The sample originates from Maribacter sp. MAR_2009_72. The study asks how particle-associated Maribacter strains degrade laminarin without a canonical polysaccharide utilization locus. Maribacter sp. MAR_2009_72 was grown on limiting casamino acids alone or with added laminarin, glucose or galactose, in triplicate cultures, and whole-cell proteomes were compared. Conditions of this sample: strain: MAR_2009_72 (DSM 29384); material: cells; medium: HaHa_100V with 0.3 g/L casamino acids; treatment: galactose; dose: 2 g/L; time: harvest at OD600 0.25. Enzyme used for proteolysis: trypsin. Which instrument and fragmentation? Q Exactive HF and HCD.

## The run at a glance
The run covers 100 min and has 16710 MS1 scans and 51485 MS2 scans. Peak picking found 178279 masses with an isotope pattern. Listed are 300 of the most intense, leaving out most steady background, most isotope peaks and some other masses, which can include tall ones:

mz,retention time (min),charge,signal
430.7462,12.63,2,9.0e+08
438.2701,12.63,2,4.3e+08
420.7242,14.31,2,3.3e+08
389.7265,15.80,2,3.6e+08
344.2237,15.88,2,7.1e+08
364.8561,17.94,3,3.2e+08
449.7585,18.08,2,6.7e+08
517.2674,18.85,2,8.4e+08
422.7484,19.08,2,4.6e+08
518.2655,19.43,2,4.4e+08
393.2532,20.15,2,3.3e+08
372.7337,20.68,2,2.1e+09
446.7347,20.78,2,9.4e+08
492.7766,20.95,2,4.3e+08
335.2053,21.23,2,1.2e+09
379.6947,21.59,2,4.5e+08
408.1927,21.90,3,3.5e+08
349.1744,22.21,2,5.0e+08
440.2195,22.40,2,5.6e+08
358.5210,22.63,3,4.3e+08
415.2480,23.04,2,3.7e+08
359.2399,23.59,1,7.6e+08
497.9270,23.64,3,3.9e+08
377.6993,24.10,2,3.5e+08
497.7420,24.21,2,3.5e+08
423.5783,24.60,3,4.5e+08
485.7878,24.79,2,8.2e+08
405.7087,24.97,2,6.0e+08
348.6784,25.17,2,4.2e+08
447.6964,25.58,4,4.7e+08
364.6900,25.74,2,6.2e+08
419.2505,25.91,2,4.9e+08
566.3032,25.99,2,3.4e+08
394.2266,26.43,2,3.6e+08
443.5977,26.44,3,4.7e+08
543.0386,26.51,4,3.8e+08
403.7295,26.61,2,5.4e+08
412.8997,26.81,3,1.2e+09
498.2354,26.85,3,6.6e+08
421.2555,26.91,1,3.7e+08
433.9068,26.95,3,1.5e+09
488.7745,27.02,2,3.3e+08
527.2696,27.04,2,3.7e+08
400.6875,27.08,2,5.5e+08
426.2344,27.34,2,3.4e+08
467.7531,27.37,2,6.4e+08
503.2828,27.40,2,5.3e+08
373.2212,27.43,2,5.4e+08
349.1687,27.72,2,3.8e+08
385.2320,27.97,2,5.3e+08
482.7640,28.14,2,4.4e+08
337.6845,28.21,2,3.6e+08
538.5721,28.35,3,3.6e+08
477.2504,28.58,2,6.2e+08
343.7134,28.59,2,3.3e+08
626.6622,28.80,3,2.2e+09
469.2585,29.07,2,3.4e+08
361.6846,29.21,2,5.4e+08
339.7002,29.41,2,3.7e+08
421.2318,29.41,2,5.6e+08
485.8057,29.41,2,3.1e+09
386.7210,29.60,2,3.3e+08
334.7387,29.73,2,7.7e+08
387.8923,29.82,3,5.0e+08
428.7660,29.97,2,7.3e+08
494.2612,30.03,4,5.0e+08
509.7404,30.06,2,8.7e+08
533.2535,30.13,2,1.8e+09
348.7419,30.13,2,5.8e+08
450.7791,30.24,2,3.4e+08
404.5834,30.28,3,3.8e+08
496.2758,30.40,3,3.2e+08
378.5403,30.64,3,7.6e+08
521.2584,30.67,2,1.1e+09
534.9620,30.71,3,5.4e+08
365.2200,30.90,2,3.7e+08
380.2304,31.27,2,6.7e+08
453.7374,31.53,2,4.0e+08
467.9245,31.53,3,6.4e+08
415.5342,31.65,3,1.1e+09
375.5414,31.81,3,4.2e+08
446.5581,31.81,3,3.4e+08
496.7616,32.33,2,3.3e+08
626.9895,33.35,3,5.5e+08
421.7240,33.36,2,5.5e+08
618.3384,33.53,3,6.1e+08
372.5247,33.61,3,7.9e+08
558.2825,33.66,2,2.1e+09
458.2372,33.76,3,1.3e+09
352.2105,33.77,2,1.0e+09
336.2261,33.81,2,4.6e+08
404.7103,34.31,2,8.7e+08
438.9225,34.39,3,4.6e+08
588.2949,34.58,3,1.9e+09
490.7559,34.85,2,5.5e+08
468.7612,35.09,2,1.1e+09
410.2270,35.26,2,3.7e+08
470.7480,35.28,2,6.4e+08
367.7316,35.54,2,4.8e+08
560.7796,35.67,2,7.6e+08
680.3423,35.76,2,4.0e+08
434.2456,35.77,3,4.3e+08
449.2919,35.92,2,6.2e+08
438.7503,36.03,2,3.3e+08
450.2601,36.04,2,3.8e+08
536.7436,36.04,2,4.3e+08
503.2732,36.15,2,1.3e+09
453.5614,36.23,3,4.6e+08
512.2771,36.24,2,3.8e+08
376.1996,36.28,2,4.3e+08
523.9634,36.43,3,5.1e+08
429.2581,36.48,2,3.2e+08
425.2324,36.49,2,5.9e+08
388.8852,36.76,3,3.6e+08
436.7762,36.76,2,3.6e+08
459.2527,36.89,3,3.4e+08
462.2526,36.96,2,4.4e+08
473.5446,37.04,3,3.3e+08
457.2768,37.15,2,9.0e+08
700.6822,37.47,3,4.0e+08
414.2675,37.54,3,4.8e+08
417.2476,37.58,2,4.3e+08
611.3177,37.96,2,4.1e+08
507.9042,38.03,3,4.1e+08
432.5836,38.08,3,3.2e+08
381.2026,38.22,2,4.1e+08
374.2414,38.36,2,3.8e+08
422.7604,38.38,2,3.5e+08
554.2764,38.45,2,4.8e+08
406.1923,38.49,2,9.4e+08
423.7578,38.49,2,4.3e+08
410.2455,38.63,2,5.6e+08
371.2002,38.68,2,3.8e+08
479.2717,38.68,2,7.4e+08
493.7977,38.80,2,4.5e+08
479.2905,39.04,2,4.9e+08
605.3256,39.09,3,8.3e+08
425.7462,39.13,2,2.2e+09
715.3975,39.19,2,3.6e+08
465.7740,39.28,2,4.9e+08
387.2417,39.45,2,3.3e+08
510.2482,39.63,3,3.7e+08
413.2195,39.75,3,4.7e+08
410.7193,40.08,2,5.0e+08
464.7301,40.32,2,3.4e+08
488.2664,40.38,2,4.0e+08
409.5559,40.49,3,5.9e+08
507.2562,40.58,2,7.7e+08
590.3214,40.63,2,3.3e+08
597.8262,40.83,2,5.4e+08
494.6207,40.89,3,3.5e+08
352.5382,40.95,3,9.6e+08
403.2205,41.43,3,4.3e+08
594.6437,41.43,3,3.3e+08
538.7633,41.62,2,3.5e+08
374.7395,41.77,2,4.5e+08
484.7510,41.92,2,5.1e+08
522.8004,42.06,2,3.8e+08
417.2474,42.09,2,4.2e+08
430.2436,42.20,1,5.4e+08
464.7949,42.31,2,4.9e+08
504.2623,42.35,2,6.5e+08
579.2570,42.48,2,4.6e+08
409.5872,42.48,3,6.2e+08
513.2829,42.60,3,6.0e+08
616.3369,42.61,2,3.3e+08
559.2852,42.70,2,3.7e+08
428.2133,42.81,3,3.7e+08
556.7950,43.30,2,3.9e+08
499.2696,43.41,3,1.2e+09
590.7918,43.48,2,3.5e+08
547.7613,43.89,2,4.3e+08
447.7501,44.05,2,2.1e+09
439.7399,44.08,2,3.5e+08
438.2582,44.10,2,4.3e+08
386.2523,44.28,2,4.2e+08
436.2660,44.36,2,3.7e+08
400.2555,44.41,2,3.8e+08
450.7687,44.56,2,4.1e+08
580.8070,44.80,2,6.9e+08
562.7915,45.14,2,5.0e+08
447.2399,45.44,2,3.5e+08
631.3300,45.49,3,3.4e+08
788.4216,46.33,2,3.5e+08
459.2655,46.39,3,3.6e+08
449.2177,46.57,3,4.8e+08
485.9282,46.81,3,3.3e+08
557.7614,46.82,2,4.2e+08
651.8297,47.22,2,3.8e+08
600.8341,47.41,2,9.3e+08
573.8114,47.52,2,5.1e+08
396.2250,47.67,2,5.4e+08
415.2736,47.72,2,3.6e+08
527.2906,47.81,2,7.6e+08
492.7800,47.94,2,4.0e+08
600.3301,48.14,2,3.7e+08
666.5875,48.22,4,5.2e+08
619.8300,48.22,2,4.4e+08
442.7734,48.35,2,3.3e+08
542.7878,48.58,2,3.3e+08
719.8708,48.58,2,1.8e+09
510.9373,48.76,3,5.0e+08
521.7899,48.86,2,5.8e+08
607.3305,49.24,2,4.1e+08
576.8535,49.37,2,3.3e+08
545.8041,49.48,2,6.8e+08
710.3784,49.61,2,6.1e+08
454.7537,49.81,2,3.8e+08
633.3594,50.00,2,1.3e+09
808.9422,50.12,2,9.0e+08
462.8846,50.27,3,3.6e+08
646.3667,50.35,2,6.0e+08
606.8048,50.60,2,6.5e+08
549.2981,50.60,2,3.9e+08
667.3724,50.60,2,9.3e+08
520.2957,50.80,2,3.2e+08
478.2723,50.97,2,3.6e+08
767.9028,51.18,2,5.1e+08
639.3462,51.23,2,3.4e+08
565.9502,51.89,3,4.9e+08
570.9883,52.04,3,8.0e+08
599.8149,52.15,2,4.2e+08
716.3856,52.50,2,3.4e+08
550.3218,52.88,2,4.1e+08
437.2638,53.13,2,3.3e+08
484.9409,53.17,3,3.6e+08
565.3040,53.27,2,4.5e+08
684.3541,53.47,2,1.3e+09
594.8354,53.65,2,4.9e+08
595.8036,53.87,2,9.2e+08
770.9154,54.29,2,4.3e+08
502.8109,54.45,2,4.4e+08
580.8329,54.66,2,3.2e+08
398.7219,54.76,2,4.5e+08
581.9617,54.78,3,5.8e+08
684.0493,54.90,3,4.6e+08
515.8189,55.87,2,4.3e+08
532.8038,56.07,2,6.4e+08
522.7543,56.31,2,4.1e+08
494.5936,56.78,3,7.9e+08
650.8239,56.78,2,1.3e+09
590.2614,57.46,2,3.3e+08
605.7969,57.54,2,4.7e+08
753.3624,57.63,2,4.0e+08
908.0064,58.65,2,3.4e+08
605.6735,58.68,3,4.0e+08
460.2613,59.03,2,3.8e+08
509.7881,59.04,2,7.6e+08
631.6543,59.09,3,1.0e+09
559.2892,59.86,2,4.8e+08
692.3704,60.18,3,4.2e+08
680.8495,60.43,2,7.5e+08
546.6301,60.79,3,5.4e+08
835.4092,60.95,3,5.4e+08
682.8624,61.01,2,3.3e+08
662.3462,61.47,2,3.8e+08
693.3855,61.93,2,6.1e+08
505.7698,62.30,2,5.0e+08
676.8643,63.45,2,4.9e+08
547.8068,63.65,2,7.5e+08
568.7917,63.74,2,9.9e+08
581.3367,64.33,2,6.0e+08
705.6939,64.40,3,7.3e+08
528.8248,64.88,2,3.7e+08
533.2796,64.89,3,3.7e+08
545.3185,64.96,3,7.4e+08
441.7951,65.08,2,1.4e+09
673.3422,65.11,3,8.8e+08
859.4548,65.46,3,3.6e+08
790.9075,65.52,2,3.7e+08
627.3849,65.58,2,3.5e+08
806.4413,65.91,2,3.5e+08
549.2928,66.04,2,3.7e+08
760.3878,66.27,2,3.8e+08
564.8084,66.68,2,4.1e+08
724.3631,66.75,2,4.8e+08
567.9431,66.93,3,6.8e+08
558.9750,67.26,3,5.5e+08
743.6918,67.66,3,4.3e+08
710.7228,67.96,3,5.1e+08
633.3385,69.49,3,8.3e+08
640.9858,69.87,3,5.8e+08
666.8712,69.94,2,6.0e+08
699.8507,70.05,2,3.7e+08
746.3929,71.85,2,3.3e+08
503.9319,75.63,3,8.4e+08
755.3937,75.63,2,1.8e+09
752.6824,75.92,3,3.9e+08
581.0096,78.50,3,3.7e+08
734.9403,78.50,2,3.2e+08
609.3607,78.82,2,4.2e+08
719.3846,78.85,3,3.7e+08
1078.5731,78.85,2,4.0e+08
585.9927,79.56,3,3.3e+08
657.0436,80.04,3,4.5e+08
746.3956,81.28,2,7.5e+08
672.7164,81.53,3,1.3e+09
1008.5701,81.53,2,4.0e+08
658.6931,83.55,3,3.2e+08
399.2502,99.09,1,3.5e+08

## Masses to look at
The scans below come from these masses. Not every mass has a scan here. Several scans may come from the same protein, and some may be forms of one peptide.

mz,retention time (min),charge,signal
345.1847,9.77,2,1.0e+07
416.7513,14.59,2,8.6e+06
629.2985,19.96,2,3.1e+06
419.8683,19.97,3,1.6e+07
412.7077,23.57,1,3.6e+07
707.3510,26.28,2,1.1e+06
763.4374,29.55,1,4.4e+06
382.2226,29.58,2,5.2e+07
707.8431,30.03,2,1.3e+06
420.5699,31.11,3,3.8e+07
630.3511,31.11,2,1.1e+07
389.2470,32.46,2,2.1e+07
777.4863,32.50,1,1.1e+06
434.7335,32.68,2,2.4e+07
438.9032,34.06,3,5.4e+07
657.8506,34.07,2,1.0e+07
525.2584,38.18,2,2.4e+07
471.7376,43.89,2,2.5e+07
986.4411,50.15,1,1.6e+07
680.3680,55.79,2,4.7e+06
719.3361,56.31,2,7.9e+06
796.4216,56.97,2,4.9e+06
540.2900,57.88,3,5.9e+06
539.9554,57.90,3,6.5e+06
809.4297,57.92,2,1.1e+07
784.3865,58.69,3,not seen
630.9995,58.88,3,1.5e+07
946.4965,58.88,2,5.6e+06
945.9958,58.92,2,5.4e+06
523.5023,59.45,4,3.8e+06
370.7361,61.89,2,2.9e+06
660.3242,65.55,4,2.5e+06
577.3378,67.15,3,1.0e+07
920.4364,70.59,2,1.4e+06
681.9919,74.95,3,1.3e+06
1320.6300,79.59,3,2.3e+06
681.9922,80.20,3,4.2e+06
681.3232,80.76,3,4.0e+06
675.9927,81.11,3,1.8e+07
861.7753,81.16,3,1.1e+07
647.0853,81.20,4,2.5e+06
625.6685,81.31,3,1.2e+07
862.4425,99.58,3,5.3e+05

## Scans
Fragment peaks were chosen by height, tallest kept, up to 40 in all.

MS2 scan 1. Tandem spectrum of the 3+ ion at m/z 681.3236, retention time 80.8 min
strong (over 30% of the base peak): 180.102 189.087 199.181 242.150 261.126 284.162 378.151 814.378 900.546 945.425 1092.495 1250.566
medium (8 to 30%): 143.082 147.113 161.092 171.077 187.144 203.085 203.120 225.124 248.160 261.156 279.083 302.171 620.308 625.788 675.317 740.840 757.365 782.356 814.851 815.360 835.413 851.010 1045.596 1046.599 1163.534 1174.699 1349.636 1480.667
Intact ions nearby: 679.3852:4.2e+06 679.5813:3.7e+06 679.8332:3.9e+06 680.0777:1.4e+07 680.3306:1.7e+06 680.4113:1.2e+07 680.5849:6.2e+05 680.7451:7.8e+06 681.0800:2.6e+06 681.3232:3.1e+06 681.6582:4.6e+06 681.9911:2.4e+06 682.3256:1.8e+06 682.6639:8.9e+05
Candidate: STLLM(+15.99)MVSAFMGHDLMNK
Estimated confidence: very strong
Ions assigned:
284.162,b(3)-H2O
1250.566,y(11)
814.378,y(7)
1092.495,y(9)
261.126,int(LM(+15.99))
945.425,y(8)
378.151,int(M(+15.99)MV)
189.087,b(2)
302.171,b(3)
261.156,y(2)
147.113,y(1)
171.077,b(2)-H2O
1349.636,y(12)
279.083,int(M(+15.99)M)
625.788,y(11)^2
1163.534,y(10)
161.092,a(2)
740.840,y(13)^2
675.317,y(12)^2
620.308,y(5)
1480.667,y(13)
757.365,y(6)

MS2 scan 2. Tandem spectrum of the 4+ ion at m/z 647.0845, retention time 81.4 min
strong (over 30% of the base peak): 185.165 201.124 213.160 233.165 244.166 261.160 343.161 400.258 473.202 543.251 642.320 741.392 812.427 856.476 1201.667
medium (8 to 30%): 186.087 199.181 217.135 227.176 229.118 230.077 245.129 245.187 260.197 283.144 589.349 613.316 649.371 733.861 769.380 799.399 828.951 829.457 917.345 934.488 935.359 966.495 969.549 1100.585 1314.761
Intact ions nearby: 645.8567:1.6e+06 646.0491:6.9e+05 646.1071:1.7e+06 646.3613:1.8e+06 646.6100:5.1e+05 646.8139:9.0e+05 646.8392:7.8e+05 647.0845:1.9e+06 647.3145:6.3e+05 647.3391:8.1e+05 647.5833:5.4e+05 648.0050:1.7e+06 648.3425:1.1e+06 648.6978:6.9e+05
Candidate: FIFPPYDFSIANAMITNFHLPK with an M+2 precursor
Estimated confidence: weak
Ions assigned:
642.320,parent-NH3^4
233.165,a(2)
473.202,int(PPYD)
261.160,b(2)
856.476,y(7)
244.166,y(2)
969.549,y(8)
1100.585,y(9)

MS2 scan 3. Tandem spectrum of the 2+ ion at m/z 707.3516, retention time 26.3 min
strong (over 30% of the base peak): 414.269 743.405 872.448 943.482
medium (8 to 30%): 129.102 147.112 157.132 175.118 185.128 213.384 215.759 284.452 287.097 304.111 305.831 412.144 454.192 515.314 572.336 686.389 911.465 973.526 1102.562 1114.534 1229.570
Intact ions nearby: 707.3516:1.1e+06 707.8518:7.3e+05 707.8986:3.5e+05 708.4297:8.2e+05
Candidate: IADGNAEGNGTPGLK
Estimated confidence: very strong
Ions assigned:
414.269,y(4)
743.405,y(8)
872.448,y(9)
943.482,y(10)
454.192,b(5)-NH3
185.128,b(2)
157.132,a(2)
129.102,y(1)-H2O
1229.570,y(13)
686.389,y(7)
1114.534,y(12)
287.097,int(DGN)
147.112,y(1)
572.336,y(6)
515.314,y(5)

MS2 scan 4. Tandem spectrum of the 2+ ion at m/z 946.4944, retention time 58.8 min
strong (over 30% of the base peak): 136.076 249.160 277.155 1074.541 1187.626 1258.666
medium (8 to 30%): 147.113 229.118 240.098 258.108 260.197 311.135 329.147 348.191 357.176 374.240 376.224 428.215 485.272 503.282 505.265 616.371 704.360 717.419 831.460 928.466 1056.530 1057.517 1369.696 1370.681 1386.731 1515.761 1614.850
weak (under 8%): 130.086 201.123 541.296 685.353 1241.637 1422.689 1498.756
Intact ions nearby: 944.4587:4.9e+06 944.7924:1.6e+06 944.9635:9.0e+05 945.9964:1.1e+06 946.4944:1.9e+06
Candidate: YLVEQAIENNTIENIK with an M+1 precursor
Estimated confidence: very strong
Ions assigned:
277.155,b(2)
249.160,a(2)
1074.541,y(9)
1187.626,y(10)
1258.666,y(11)
136.076,Y immonium
503.282,y(4)
374.240,y(3)
376.224,b(3)
1515.761,y(13)
229.118,int(VE)
357.176,int(VEQ)
704.360,b(6)
1369.696,y(12)-NH3
311.135,int(EQA-H2O)
1386.731,y(12)
1057.517,y(9)-NH3
147.113,y(1)
616.371,y(5)
428.215,int(VEQA)
717.419,y(6)
505.265,b(4)
831.460,y(7)
240.098,int(EQ-H2O)
1056.530,y(9)-H2O
258.108,int(EQ)
1614.850,y(14)
485.272,y(4)-H2O
260.197,y(2)
329.147,int(EQA)
201.123,int(VE-CO)
1241.637,y(11)-NH3
685.353,y(12)-NH3^2
130.086,y(1)-NH3

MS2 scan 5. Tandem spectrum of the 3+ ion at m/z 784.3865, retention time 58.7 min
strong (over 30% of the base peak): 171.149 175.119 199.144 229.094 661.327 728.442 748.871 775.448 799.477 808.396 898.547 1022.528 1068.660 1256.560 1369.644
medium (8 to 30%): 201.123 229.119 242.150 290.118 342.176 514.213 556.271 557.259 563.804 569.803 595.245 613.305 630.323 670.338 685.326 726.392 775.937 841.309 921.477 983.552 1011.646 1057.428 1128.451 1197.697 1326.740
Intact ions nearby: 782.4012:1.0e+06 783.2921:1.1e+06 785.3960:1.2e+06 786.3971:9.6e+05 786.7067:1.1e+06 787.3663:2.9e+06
Candidate: NNIANFGGDPNNVTIFGQSGGGAK with an M+2 precursor
Estimated confidence: moderate
Ions assigned:
808.396,y(9)
1022.528,y(11)
229.094,b(2)
661.327,y(8)
342.176,b(3)
921.477,y(10)
201.123,y(2)-NH3

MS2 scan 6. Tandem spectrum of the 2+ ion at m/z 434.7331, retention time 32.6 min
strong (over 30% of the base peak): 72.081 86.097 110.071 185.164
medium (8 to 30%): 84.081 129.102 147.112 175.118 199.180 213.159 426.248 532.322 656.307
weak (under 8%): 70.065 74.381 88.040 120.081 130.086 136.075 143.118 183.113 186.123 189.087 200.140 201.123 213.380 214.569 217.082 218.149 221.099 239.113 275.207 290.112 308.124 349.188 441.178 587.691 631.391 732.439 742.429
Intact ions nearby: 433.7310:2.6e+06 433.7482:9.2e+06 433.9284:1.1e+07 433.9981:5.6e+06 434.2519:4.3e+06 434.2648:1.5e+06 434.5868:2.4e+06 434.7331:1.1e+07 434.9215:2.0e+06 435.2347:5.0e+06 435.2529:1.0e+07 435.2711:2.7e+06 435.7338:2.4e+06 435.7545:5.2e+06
Candidate: VLGYSMAK
Estimated confidence: moderate
Ions assigned:
86.097,L/I immonium
72.081,V immonium
185.164,a(2)
129.102,y(1)-H2O
656.307,y(6)
84.081,K-NH3 immonium
147.112,y(1)
213.159,b(2)
200.140,y(2)-H2O
308.124,int(GYS)
136.075,Y immonium
218.149,y(2)
130.086,y(1)-NH3
290.112,int(GYS-H2O)
349.188,y(3)
201.123,y(2)-NH3

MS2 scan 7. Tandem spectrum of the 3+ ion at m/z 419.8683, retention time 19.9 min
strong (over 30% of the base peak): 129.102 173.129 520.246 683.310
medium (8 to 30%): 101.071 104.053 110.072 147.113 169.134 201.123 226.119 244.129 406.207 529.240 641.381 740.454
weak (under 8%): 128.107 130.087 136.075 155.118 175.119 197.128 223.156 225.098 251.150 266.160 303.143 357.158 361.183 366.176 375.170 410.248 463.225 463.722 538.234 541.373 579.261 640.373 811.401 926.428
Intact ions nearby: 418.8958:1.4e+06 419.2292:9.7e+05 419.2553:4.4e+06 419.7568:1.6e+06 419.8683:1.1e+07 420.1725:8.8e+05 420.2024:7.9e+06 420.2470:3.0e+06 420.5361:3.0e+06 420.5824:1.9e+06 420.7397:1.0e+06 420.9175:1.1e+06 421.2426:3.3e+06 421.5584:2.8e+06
Candidate: TVMDKYGSSNR
Estimated confidence: very strong
Ions assigned:
173.129,a(2)
683.310,y(6)
520.246,y(5)
529.240,y(9)^2
406.207,y(7)^2
201.123,b(2)
244.129,int(DK)
104.053,M immonium
538.234,int(MDKY)
463.722,y(8)^2
175.119,y(1)
811.401,y(7)
926.428,y(8)
463.225,y(4)
136.075,Y immonium
375.170,int(MDK)

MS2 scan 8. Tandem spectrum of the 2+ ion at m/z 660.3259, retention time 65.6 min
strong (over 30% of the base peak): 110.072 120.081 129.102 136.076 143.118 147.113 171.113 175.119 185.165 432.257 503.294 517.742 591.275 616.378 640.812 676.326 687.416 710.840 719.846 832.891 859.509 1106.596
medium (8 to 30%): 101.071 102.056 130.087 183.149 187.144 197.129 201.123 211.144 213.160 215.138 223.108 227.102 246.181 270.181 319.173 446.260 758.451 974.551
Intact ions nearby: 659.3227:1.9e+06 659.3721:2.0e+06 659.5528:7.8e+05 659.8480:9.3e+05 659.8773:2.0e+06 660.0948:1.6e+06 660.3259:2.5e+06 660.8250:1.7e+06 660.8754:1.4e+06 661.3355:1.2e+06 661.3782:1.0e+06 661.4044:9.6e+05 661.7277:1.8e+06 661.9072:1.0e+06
Candidate: no confident match

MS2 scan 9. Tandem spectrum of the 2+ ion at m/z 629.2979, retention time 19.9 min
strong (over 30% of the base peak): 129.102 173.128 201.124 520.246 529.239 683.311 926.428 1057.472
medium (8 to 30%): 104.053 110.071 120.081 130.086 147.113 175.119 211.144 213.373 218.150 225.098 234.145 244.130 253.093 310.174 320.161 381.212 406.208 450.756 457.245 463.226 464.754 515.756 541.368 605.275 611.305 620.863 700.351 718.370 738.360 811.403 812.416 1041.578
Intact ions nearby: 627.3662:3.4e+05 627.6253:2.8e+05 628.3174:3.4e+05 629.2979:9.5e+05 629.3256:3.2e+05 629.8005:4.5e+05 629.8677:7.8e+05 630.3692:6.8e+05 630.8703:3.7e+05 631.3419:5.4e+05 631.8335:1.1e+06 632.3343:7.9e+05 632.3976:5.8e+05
The same neutral mass as scan 7, in a different charge state and at about the same time. Recurring here: that scan's y(1), y(4), y(5), y(6), y(7), y(7)^2, y(8) and y(9)^2.
Candidate: TVMDKYGSSNR
Estimated confidence: very strong
Ions assigned:
173.128,a(2)
683.311,y(6)
201.124,b(2)
1057.472,y(9)
520.246,y(5)
529.239,y(9)^2
926.428,y(8)
811.403,y(7)
175.119,y(1)
244.130,int(DK)
104.053,M immonium
406.208,y(7)^2
463.226,y(4)

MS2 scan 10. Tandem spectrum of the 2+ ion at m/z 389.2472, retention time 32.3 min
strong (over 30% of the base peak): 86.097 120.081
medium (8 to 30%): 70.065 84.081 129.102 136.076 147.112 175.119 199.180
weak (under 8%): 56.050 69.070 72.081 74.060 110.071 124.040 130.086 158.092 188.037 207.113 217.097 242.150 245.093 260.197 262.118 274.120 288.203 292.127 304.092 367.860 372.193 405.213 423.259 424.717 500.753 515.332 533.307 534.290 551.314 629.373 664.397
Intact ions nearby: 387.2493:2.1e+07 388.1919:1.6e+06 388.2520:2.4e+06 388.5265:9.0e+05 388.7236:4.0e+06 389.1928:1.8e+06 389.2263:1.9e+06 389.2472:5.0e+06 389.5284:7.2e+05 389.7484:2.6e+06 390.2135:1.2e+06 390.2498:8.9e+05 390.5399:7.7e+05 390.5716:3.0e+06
Candidate: LLAGYIK
Estimated confidence: strong
Ions assigned:
86.097,L/I immonium
199.180,a(2)
136.076,Y immonium
147.112,y(1)
129.102,y(1)-H2O
84.081,K-NH3 immonium
130.086,y(1)-NH3
534.290,y(5)-NH3
405.213,int(LAGY)
260.197,y(2)
551.314,y(5)
242.150,int(LAG)
664.397,y(6)
423.259,y(3)
292.127,int(AGY)

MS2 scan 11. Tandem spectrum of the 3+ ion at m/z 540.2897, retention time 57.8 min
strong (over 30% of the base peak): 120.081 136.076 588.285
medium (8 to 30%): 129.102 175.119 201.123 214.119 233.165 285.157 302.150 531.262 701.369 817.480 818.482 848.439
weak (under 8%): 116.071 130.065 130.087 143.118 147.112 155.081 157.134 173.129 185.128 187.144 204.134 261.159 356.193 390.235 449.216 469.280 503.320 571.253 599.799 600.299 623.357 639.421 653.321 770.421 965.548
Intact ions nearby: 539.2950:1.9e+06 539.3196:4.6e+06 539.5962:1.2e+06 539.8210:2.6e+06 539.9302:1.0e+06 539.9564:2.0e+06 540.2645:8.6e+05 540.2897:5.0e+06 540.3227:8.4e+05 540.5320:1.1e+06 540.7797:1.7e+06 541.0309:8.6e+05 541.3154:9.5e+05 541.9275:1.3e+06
Candidate: VNAIAPGFFIGNQNR with an M+1 precursor
Estimated confidence: very strong
Ions assigned:
120.081,F immonium
588.285,y(5)
701.369,y(6)
233.165,int(FI-CO)
848.439,y(7)
285.157,b(3)
175.119,y(1)
214.119,b(2)
531.262,y(4)
302.150,int(PGF)
770.421,b(8)
623.357,b(7)
571.253,y(5)-NH3
185.128,int(AI)
155.081,int(PG)
449.216,int(PGFF)
157.134,int(AI-CO)
261.159,int(FI)
469.280,b(5)

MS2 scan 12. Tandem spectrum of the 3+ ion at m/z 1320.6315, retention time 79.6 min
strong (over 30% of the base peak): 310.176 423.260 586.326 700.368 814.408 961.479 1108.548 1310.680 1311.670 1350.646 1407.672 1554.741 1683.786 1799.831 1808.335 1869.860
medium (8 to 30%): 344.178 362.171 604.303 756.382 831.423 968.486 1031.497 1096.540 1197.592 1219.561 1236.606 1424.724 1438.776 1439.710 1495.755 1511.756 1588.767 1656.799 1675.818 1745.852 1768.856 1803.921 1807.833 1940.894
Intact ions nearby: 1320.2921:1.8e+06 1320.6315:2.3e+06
Candidate: no confident match

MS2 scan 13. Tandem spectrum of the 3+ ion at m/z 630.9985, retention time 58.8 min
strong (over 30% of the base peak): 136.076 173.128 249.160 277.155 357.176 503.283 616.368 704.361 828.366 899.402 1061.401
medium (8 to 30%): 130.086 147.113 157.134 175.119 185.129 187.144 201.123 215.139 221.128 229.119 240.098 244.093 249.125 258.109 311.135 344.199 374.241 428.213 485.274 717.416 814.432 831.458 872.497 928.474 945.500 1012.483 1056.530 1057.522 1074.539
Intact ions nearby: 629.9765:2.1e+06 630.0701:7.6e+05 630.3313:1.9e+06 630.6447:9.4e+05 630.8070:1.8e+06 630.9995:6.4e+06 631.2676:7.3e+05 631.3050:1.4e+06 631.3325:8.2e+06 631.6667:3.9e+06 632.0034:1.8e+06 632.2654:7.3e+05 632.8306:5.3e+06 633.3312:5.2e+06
Candidate: YLVEQAIENNTIENIK
Estimated confidence: very strong
Ions assigned:
249.160,a(2)
136.076,Y immonium
277.155,b(2)
616.368,y(5)
503.283,y(4)
704.361,b(6)
357.176,int(VEQ)
717.416,y(6)
1057.522,y(9)-NH3
945.500,y(8)
147.113,y(1)
374.241,y(3)
201.123,int(VE-CO)
1074.539,y(9)
928.474,b(8)-H2O
258.109,int(EQ)
157.134,int(AI-CO)
240.098,int(EQ-H2O)
229.119,int(VE)
831.458,y(7)
428.213,int(VEQA)
485.274,y(4)-H2O
187.144,int(TI-CO)
215.139,int(TI)
244.093,int(EN)
130.086,y(1)-NH3
1056.530,y(9)-H2O
185.129,int(AI)
814.432,y(7)-NH3

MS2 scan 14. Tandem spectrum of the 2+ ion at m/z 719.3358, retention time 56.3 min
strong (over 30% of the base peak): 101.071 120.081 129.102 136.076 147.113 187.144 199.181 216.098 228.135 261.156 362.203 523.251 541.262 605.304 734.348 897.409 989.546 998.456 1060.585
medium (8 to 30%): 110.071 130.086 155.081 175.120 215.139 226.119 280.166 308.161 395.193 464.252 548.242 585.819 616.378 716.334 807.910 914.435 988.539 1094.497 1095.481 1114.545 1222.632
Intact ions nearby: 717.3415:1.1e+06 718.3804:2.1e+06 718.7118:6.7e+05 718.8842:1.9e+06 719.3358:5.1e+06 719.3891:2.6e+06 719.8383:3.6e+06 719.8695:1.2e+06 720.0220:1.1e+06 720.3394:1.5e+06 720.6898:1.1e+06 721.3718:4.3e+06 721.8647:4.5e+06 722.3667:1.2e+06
Candidate: (-17.03)-QTLNTYEGWTNK
Estimated confidence: very strong
Ions assigned:
187.144,int(TL-CO)
362.203,y(3)
523.251,b(5)-H2O
605.304,y(5)
129.102,y(1)-H2O
734.348,y(6)
897.409,y(7)
541.262,b(5)
136.076,Y immonium
261.156,y(2)
998.456,y(8)
216.098,int(NT)
147.113,y(1)
228.135,int(LN)
101.071,Q immonium
308.161,b(3)-H2O
1095.481,y(9)-NH3
215.139,int(TL)
130.086,y(1)-NH3
716.334,y(6)-H2O
548.242,y(9)-NH3^2
1094.497,y(9)-H2O

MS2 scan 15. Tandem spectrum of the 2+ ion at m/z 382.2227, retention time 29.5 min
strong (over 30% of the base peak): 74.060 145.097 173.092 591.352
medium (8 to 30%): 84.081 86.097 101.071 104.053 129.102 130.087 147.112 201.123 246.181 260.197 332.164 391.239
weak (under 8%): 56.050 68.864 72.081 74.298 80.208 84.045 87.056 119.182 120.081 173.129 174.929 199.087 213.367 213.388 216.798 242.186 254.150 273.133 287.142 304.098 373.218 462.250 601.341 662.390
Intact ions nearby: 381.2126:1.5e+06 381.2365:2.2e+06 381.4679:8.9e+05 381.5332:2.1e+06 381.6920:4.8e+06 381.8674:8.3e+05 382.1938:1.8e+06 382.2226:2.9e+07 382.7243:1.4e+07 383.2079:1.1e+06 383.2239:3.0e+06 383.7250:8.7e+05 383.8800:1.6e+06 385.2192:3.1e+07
Candidate: TASLMLK
Estimated confidence: very strong
Ions assigned:
145.097,a(2)
74.060,a(1)
173.092,b(2)
591.352,y(5)
147.112,y(1)
332.164,int(SLM)
86.097,L/I immonium
260.197,y(2)
129.102,y(1)-H2O
391.239,y(3)
201.123,int(SL)
104.053,M immonium
130.087,y(1)-NH3
84.081,K-NH3 immonium
173.129,int(SL-CO)
373.218,parent-H2O^2
662.390,y(6)
242.186,y(2)-H2O

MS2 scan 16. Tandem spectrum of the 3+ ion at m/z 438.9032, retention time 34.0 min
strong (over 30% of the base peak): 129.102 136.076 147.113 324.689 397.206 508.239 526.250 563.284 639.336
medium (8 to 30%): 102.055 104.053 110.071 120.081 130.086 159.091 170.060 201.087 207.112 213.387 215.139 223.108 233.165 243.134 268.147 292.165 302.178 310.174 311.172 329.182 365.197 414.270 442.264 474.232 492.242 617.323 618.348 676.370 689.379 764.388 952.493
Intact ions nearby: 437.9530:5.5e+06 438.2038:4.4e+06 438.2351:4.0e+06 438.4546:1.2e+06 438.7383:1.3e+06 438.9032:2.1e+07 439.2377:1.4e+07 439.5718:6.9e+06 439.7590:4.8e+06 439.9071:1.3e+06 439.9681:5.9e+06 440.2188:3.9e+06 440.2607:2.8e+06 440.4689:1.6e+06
Candidate: AYKEAILESYK
Estimated confidence: very strong
Ions assigned:
136.076,Y immonium
129.102,y(1)-H2O
526.250,y(4)
639.336,y(5)
147.113,y(1)
563.284,b(5)
397.206,y(3)
508.239,y(4)-H2O
676.370,b(6)
130.086,y(1)-NH3
310.174,y(2)
207.112,a(2)
442.264,int(KEAI)
492.242,b(4)
243.134,int(LE)
102.055,E immonium
292.165,y(2)-H2O
215.139,int(LE-CO)
329.182,int(KEA)
311.172,int(KEA-H2O)
952.493,y(8)
474.232,b(4)-H2O
201.087,int(EA)

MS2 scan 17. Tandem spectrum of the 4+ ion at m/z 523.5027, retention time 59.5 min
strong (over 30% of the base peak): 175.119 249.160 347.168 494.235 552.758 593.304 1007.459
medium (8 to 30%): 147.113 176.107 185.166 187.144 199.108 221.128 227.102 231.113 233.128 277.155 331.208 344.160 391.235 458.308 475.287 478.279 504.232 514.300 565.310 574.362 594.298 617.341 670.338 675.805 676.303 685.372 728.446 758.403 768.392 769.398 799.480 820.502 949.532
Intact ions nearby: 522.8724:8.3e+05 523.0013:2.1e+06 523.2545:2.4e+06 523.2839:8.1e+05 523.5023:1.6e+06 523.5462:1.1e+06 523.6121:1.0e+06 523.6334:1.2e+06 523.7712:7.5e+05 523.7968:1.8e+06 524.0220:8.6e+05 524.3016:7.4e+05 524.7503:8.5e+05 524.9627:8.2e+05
Candidate: LDHDLHFEPYTQVFGDR with an M+2 precursor
Estimated confidence: strong
Ions assigned:
494.235,y(4)
175.119,y(1)
347.168,y(3)
593.304,y(5)
1007.459,b(8)
552.758,b(9)^2
504.232,b(8)^2
676.303,b(11)-H2O^2 isotope
675.805,b(11)-H2O^2

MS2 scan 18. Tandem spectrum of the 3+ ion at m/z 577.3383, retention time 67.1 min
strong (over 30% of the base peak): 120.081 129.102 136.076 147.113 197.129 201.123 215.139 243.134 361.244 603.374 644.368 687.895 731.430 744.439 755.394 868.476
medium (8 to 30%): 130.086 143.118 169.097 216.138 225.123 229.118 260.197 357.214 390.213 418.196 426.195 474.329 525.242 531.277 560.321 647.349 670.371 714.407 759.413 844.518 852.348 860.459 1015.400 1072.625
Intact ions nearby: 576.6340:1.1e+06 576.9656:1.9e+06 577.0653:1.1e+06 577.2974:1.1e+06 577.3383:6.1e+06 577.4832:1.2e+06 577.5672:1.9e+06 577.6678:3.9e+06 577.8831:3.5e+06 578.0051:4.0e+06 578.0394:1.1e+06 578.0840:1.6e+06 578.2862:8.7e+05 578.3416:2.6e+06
Candidate: ELLSSKDLLQEITIK
Estimated confidence: very strong
Ions assigned:
215.139,a(2)
129.102,y(1)-H2O
731.430,y(6)
687.895,y(12)^2
744.439,y(13)^2
201.123,int(LS)
147.113,y(1)
603.374,y(5)
755.394,b(7)-H2O
243.134,b(2)
868.476,b(8)-H2O
361.244,y(3)
714.407,y(6)-NH3
1072.625,y(9)
844.518,y(7)
229.118,int(DL)
260.197,y(2)
474.329,y(4)
130.086,y(1)-NH3
225.123,b(2)-H2O
357.214,y(6)-H2O^2
418.196,int(SSKD)

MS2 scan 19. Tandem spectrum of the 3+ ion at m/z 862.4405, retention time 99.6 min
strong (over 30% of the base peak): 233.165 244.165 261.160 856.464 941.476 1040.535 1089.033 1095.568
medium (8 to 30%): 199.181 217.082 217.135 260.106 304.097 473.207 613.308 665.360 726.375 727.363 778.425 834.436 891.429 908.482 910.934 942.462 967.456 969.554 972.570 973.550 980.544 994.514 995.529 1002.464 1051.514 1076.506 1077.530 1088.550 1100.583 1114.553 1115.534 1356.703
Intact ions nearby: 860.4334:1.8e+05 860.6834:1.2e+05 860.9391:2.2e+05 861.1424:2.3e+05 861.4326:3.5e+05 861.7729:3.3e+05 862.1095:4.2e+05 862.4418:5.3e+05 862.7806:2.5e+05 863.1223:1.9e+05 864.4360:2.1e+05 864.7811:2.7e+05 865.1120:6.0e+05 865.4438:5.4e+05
Candidate: FIFPPYDFSIANAMITNFHLPK with an M+2 precursor
Estimated confidence: strong
Not ruled out: FIFPPYDFSIAN(+0.98)AMITNFHLPK with an M+1 precursor - very weak
Deamidation and a 13C precursor both add about 1 Da.
Ions assigned (top candidate):
233.165,a(2)
261.160,b(2)
244.165,y(2)
856.464,y(7)
1100.583,y(9)
969.554,y(8)
1088.550,y(19)^2
1356.703,y(12)

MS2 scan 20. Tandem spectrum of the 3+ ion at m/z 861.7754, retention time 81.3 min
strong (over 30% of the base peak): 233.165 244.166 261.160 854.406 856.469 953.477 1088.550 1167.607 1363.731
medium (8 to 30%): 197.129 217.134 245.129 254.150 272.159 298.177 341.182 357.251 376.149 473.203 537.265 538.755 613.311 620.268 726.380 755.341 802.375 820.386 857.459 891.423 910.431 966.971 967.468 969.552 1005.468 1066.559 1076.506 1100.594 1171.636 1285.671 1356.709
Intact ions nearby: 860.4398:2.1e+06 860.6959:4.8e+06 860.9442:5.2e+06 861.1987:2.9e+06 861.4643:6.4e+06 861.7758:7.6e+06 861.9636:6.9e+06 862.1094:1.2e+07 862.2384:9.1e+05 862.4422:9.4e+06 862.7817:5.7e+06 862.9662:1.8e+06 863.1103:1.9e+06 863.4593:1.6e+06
Candidate: FIFPPYDFSIANAMITNFHLPK
Estimated confidence: strong
Ions assigned:
233.165,a(2)
261.160,b(2)
856.469,y(7)
244.166,y(2)
1088.550,y(19)^2
969.552,y(8)
473.203,int(PPYD)
217.134,int(FP-CO)
1100.594,y(9)
1356.709,y(12)
254.150,int(SIA-H2O)
1285.671,y(11)
357.251,y(3)
376.149,int(PYD)
245.129,int(FP)
620.268,int(PPYDF)
1171.636,y(10)
272.159,int(SIA)

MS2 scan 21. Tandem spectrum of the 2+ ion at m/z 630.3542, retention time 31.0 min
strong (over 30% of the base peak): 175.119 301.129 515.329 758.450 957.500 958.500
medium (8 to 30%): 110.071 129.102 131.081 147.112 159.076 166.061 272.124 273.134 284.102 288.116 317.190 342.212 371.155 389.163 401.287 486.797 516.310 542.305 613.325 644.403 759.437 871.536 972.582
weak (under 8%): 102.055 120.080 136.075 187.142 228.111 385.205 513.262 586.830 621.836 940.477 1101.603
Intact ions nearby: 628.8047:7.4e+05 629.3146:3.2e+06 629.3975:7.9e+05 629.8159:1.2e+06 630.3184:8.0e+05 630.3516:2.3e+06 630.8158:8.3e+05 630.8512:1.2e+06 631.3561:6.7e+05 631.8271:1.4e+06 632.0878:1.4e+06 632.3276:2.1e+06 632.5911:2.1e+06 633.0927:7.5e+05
Candidate: SAETINKDILR
Estimated confidence: very strong
Ions assigned:
175.119,y(1)
758.450,y(6)
159.076,b(2)
131.081,a(2)
871.536,y(7)
401.287,y(3)
972.582,y(8)
644.403,y(5)
371.155,b(4)-H2O
486.797,y(8)^2
288.116,b(3)
542.305,y(9)-H2O^2
389.163,b(4)
516.310,y(4)
586.830,y(10)^2
102.055,E immonium
621.836,parent-NH3^2

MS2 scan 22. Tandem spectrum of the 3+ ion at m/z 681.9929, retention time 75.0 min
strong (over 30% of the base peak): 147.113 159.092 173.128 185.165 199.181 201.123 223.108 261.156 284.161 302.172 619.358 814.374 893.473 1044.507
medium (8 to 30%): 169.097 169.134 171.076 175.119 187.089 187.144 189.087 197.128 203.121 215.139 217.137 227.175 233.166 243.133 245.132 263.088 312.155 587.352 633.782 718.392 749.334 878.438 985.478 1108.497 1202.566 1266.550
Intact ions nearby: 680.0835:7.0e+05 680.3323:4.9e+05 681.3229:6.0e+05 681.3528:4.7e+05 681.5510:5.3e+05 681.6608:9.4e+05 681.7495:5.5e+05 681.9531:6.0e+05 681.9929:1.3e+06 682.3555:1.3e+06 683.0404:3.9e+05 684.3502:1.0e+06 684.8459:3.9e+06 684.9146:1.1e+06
Candidate: STLLMMVSAFM(+15.99)GHDLMNK with an M+2 precursor
Estimated confidence: strong
Ions assigned:
284.161,b(3)-H2O
261.156,y(2)
147.113,y(1)
814.374,y(7)
302.172,b(3)
189.087,b(2)
1266.550,y(11)
171.076,b(2)-H2O
633.782,y(11)^2
1202.566,y(11)-CH4SO
1108.497,y(9)

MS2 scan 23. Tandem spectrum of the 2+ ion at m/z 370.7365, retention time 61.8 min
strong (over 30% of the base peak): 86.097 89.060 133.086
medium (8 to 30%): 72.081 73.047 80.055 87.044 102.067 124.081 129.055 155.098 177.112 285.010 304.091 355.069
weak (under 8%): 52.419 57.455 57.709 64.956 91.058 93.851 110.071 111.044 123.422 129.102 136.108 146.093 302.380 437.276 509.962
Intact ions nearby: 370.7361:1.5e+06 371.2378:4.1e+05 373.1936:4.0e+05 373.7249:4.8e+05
Candidate: KPAPLSK
Estimated confidence: very weak
Ions assigned:
86.097,L/I immonium
129.102,y(1)-H2O

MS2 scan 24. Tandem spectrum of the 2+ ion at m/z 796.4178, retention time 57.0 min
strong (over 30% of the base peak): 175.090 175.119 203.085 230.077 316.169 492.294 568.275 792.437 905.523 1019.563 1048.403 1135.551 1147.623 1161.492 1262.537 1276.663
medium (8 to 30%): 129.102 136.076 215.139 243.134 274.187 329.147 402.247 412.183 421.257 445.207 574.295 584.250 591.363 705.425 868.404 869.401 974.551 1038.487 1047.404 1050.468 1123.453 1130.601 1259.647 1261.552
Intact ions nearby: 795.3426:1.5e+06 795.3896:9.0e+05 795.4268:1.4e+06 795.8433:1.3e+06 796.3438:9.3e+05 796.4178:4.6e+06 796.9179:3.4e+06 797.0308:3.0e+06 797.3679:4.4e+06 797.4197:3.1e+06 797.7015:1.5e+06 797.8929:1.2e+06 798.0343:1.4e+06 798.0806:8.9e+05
Candidate: MAIEQNLSNVAFVR
Estimated confidence: very strong
Ions assigned:
792.437,y(7)
1019.563,y(9)
203.085,b(2)
1147.623,y(10)
1276.663,y(11)
905.523,y(8)
175.119,y(1)
492.294,y(4)
316.169,b(3)
175.090,a(2)
421.257,y(3)
1130.601,y(10)-NH3
274.187,y(2)
243.134,int(IE)
1259.647,y(11)-NH3
591.363,y(5)
215.139,int(IE-CO)
445.207,b(4)

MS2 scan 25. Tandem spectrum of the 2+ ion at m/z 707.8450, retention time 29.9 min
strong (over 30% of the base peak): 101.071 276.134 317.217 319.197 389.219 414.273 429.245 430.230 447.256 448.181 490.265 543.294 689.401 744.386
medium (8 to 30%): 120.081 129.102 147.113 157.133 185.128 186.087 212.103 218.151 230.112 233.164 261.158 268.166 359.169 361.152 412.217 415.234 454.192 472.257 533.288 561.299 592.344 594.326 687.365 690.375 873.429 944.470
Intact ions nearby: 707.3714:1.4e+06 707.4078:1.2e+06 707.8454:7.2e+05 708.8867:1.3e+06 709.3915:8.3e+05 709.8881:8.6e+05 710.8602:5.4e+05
Against scan 3, this peptide measures about 0.99 Da heavier. Shared peaks include that scan's b(2), y(1) and y(4). Moved by the same mass: that scan's y(7) to 687.365, y(8) to 744.386, y(9) to 873.429, y(10) to 944.470.
Candidate: IADGNAEGN(+0.98)GTPGLK
Estimated confidence: strong
Ions assigned:
744.386,y(8)
317.217,y(3)
414.273,y(4)
873.429,y(9)
129.102,y(1)-H2O
147.113,y(1)
944.470,y(10)
687.365,y(7)
454.192,b(5)-NH3
157.133,a(2)
185.128,b(2)

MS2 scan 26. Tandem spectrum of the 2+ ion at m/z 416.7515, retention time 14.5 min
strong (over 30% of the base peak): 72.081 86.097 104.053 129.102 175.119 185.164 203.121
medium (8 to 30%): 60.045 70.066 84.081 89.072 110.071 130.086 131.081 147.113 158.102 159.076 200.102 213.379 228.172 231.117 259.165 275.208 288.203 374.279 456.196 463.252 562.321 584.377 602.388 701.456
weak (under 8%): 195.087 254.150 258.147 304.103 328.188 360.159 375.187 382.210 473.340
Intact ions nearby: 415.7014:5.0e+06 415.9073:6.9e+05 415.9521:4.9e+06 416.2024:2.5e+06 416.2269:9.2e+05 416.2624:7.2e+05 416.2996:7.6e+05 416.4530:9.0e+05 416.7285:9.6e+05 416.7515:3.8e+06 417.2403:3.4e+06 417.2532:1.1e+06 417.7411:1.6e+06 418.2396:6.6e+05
Candidate: MVEVVKK
Estimated confidence: very strong
Ions assigned:
203.121,a(2)
104.053,M immonium
72.081,V immonium
129.102,y(1)-H2O
602.388,y(5)
84.081,K-NH3 immonium
147.113,y(1)
231.117,b(2)
228.172,int(VK)
275.208,y(2)
584.377,y(5)-H2O
374.279,y(3)
130.086,y(1)-NH3
701.456,y(6)
328.188,int(VEV)
473.340,y(4)
360.159,b(3)

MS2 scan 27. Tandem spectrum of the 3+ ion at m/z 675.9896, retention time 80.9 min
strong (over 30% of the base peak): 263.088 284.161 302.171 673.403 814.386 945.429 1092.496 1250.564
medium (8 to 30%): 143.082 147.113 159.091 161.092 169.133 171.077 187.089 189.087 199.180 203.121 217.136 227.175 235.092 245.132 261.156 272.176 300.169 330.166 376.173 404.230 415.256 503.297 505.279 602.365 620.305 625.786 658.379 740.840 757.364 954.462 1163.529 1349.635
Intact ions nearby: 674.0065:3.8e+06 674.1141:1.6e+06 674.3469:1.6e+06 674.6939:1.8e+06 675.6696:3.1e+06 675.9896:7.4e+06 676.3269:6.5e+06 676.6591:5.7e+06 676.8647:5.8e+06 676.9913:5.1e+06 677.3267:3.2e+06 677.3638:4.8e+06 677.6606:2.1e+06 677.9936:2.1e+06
Compared with scan 1, the neutral mass is about 16.00 Da lighter. The peaks in common include that scan's y(7), y(8), y(9), y(10), y(11), y(11)^2, y(12) and y(13)^2.
Candidate: STLLMMVSAFMGHDLMNK
Estimated confidence: very strong
Ions assigned:
284.161,b(3)-H2O
1250.564,y(11)
814.386,y(7)
1092.496,y(9)
945.429,y(8)
302.171,b(3)
263.088,int(MM)
245.132,int(LM)
189.087,b(2)
199.180,int(LL-CO)
235.092,int(MM-CO)
171.077,b(2)-H2O
227.175,int(LL)
261.156,y(2)
1163.529,y(10)
161.092,a(2)
217.136,int(LM-CO)
625.786,y(11)^2
1349.635,y(12)
740.840,y(13)^2
147.113,y(1)
415.256,b(4)
757.364,y(6)
620.305,y(5)
505.279,y(4)
376.173,int(LMM)

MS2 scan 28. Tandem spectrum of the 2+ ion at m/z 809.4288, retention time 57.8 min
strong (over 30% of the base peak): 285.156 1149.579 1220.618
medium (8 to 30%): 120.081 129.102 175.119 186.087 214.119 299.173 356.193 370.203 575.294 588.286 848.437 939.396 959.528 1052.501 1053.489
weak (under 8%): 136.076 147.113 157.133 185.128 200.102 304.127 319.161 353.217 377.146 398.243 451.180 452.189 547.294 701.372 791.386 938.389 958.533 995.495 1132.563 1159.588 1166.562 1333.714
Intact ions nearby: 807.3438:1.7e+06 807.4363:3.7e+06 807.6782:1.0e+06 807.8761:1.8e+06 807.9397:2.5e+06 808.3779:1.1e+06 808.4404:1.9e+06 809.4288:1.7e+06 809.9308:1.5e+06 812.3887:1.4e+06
Candidate: VNAIAPGFFIGNQNR
Estimated confidence: very strong
Ions assigned:
1149.579,y(10)
285.156,b(3)
1220.618,y(11)
214.119,b(2)
120.081,F immonium
299.173,int(NAI)
588.286,y(5)
848.437,y(7)
186.087,int(NA)
575.294,y(10)^2
175.119,y(1)
701.372,y(6)
398.243,b(4)
1132.563,y(10)-NH3
1333.714,y(12)
353.217,int(AIAP)
185.128,int(AI)
157.133,int(AI-CO)

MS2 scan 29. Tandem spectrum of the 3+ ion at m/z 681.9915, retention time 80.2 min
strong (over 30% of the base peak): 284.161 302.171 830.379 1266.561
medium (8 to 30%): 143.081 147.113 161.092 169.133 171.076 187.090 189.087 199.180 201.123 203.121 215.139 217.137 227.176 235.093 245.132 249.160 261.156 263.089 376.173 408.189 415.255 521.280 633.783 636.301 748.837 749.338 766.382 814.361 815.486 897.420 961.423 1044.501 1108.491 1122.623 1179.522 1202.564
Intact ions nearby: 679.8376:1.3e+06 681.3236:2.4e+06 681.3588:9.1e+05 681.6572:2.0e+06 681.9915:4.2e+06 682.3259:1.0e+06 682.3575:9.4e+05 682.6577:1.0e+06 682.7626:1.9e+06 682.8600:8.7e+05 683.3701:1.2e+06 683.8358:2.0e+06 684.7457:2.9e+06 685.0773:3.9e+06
Candidate: STLLMMVSAFMGHDLM(+15.99)NK with an M+2 precursor
Estimated confidence: very strong
Ions assigned:
284.161,b(3)-H2O
830.379,y(7)
302.171,b(3)
1266.561,y(11)
263.089,int(MM)
199.180,int(LL-CO)
961.423,y(8)
1108.491,y(9)
189.087,b(2)
245.132,int(LM)
171.076,b(2)-H2O
227.176,int(LL)
235.093,int(MM-CO)
1202.564,y(11)-CH4SO
633.783,y(11)^2
161.092,a(2)
261.156,y(2)
217.137,int(LM-CO)
766.382,y(7)-CH4SO
749.338,y(13)^2 isotope
748.837,y(13)^2
147.113,y(1)
814.361,y(14)^2
521.280,y(4)
415.255,b(4)
897.420,y(8)-CH4SO
636.301,y(5)
376.173,int(LMM)
1179.522,y(10)
408.189,y(3)
215.139,int(TL)

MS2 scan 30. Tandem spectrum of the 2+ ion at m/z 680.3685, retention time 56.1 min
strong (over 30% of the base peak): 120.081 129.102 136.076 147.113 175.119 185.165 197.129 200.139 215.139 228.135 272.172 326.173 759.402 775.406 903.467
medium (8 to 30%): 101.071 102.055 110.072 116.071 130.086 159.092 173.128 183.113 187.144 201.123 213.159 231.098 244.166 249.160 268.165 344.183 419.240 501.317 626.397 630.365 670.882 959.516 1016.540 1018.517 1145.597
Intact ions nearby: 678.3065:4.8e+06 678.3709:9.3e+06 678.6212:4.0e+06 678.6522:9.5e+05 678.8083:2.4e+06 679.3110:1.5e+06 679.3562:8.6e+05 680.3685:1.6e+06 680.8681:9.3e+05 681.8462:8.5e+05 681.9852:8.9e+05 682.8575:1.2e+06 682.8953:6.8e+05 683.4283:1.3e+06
Candidate: LTEIQNELFPR
Estimated confidence: very strong
Ions assigned:
120.081,F immonium
903.467,y(7)
272.172,y(2)
197.129,b(2)-H2O
175.119,y(1)
215.139,b(2)
326.173,b(3)-H2O
775.406,y(6)
187.144,a(2)
419.240,y(3)
1145.597,y(9)
101.071,Q immonium
102.055,E immonium
344.183,b(3)

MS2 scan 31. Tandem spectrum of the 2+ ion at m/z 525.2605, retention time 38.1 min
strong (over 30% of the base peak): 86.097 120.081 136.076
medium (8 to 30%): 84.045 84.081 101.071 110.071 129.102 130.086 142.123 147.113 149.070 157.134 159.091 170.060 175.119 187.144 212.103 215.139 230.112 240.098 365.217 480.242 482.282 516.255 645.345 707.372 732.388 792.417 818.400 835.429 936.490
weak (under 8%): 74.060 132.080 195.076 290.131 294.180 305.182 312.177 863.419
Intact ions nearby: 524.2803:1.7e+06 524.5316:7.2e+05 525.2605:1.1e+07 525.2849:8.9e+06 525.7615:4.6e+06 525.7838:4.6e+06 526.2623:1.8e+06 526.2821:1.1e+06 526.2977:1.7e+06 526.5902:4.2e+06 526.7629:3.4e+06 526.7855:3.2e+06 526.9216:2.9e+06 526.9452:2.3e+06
Candidate: WMANELASK
Estimated confidence: very strong
Ions assigned:
86.097,L/I immonium
516.255,parent-H2O^2
732.388,y(7)
159.091,W immonium
147.113,y(1)
129.102,y(1)-H2O
84.081,K-NH3 immonium
84.045,E-H2O immonium
130.086,y(1)-NH3
290.131,a(2)
863.419,y(8)
305.182,y(3)

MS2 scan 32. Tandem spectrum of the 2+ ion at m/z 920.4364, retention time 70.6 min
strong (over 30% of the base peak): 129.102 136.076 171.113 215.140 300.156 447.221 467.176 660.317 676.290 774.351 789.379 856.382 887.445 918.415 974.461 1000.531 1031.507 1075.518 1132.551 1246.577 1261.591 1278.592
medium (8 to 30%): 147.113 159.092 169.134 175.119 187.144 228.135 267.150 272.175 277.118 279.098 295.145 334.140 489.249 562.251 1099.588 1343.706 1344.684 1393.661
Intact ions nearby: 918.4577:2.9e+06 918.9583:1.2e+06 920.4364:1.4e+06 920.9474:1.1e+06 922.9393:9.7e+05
Candidate: LGEFFNTLELNDNDAK
Estimated confidence: strong
Ions assigned:
1261.591,b(11)-NH3
918.415,y(8)
1246.577,y(11)
1132.551,y(10)
789.379,y(7)
1031.507,y(9)
129.102,y(1)-H2O
300.156,b(3)
171.113,b(2)
447.221,b(4)
676.290,y(6)
147.113,y(1)
334.140,int(GEF)
1393.661,b(12)
562.251,y(5)

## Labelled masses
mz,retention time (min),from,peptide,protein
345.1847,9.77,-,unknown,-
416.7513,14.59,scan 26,MVEVVKK,TatD DNase family protein (A0ABY0U419)
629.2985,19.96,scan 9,TVMDKYGSSNR,-
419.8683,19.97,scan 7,TVMDKYGSSNR,-
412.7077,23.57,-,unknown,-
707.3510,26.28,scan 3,IADGNAEGNGTPGLK,-
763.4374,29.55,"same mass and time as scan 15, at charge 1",TASLMLK,TatD DNase family protein (A0ABY0U419)
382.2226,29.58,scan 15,TASLMLK,TatD DNase family protein (A0ABY0U419)
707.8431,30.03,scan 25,IADGNAEGN(+0.98)GTPGLK,-
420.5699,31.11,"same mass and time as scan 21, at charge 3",SAETINKDILR,-
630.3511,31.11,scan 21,SAETINKDILR,-
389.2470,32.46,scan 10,LLAGYIK,Altronate hydrolase (A0A223V3P2)
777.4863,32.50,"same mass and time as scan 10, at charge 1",LLAGYIK,Altronate hydrolase (A0A223V3P2)
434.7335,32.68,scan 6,VLGYSMAK (uncertain),"NAD(P)-dependent dehydrogenase, short-chain alcohol dehydrogenase family (A0ABY0UN61), if the peptide is right"
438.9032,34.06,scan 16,AYKEAILESYK,queA
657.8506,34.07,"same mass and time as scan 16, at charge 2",AYKEAILESYK,queA
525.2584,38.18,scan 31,WMANELASK,"NAD(P)-dependent dehydrogenase, short-chain alcohol dehydrogenase family (A0ABY0UN61)"
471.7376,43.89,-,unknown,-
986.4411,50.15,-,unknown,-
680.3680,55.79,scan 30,LTEIQNELFPR,-
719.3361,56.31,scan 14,(-17.03)-QTLNTYEGWTNK,queA
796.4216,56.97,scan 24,MAIEQNLSNVAFVR,-
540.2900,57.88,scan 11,VNAIAPGFFIGNQNR with an M+1 precursor,"a variant or close relative of NAD(P)-dependent dehydrogenase, short-chain alcohol dehydrogenase family (A0ABY0UN61)"
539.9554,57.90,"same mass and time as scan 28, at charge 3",VNAIAPGFFIGNQNR,"a variant or close relative of NAD(P)-dependent dehydrogenase, short-chain alcohol dehydrogenase family (A0ABY0UN61)"
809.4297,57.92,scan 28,VNAIAPGFFIGNQNR,"a variant or close relative of NAD(P)-dependent dehydrogenase, short-chain alcohol dehydrogenase family (A0ABY0UN61)"
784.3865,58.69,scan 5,NNIANFGGDPNNVTIFGQSGGGAK with an M+2 precursor (uncertain),-
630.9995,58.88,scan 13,YLVEQAIENNTIENIK,-
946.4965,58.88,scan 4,YLVEQAIENNTIENIK with an M+1 precursor,-
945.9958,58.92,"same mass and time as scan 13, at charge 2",YLVEQAIENNTIENIK,-
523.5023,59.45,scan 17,LDHDLHFEPYTQVFGDR with an M+2 precursor,-
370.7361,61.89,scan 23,KPAPLSK (only a guess),"Altronate hydrolase (A0A223V3P2), if the peptide is right"
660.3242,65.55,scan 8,unknown,-
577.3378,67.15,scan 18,ELLSSKDLLQEITIK,-
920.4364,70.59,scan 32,LGEFFNTLELNDNDAK,-
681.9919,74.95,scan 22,STLLMMVSAFM(+15.99)GHDLMNK with an M+2 precursor,queA
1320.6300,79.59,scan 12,unknown,-
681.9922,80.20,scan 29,STLLMMVSAFMGHDLM(+15.99)NK with an M+2 precursor,queA
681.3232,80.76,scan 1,STLLM(+15.99)MVSAFMGHDLMNK,queA
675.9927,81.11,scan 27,STLLMMVSAFMGHDLMNK,queA
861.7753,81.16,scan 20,FIFPPYDFSIANAMITNFHLPK,queA
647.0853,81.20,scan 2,FIFPPYDFSIANAMITNFHLPK with an M+2 precursor (uncertain),"queA, if the peptide is right"
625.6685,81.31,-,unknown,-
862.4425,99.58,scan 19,FIFPPYDFSIANAMITNFHLPK with an M+2 precursor,queA

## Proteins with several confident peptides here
- Scans 1, 14, 16, 19, 20, 22, 27 and 29: 4 peptides of S-adenosylmethionine:tRNA ribosyltransferase-isomerase (queA, A0A1H4JHN1, Maribacter dokdonensis). These scans cover residues 276-338 of its 349 residues. Scan 2 may belong here too.
- Scans 11, 28 and 31: 2 peptides of NAD(P)-dependent dehydrogenase, short-chain alcohol dehydrogenase family (SAMN05192545_2399, A0ABY0UN61, Maribacter dokdonensis) or of its close relatives. Scan 6 may belong here too.
- Scans 15 and 26: 2 peptides of TatD DNase family protein (SAMN05192545_0649, A0ABY0U419, Maribacter dokdonensis). These scans cover residues 203-209 and 234-240 of its 302 residues.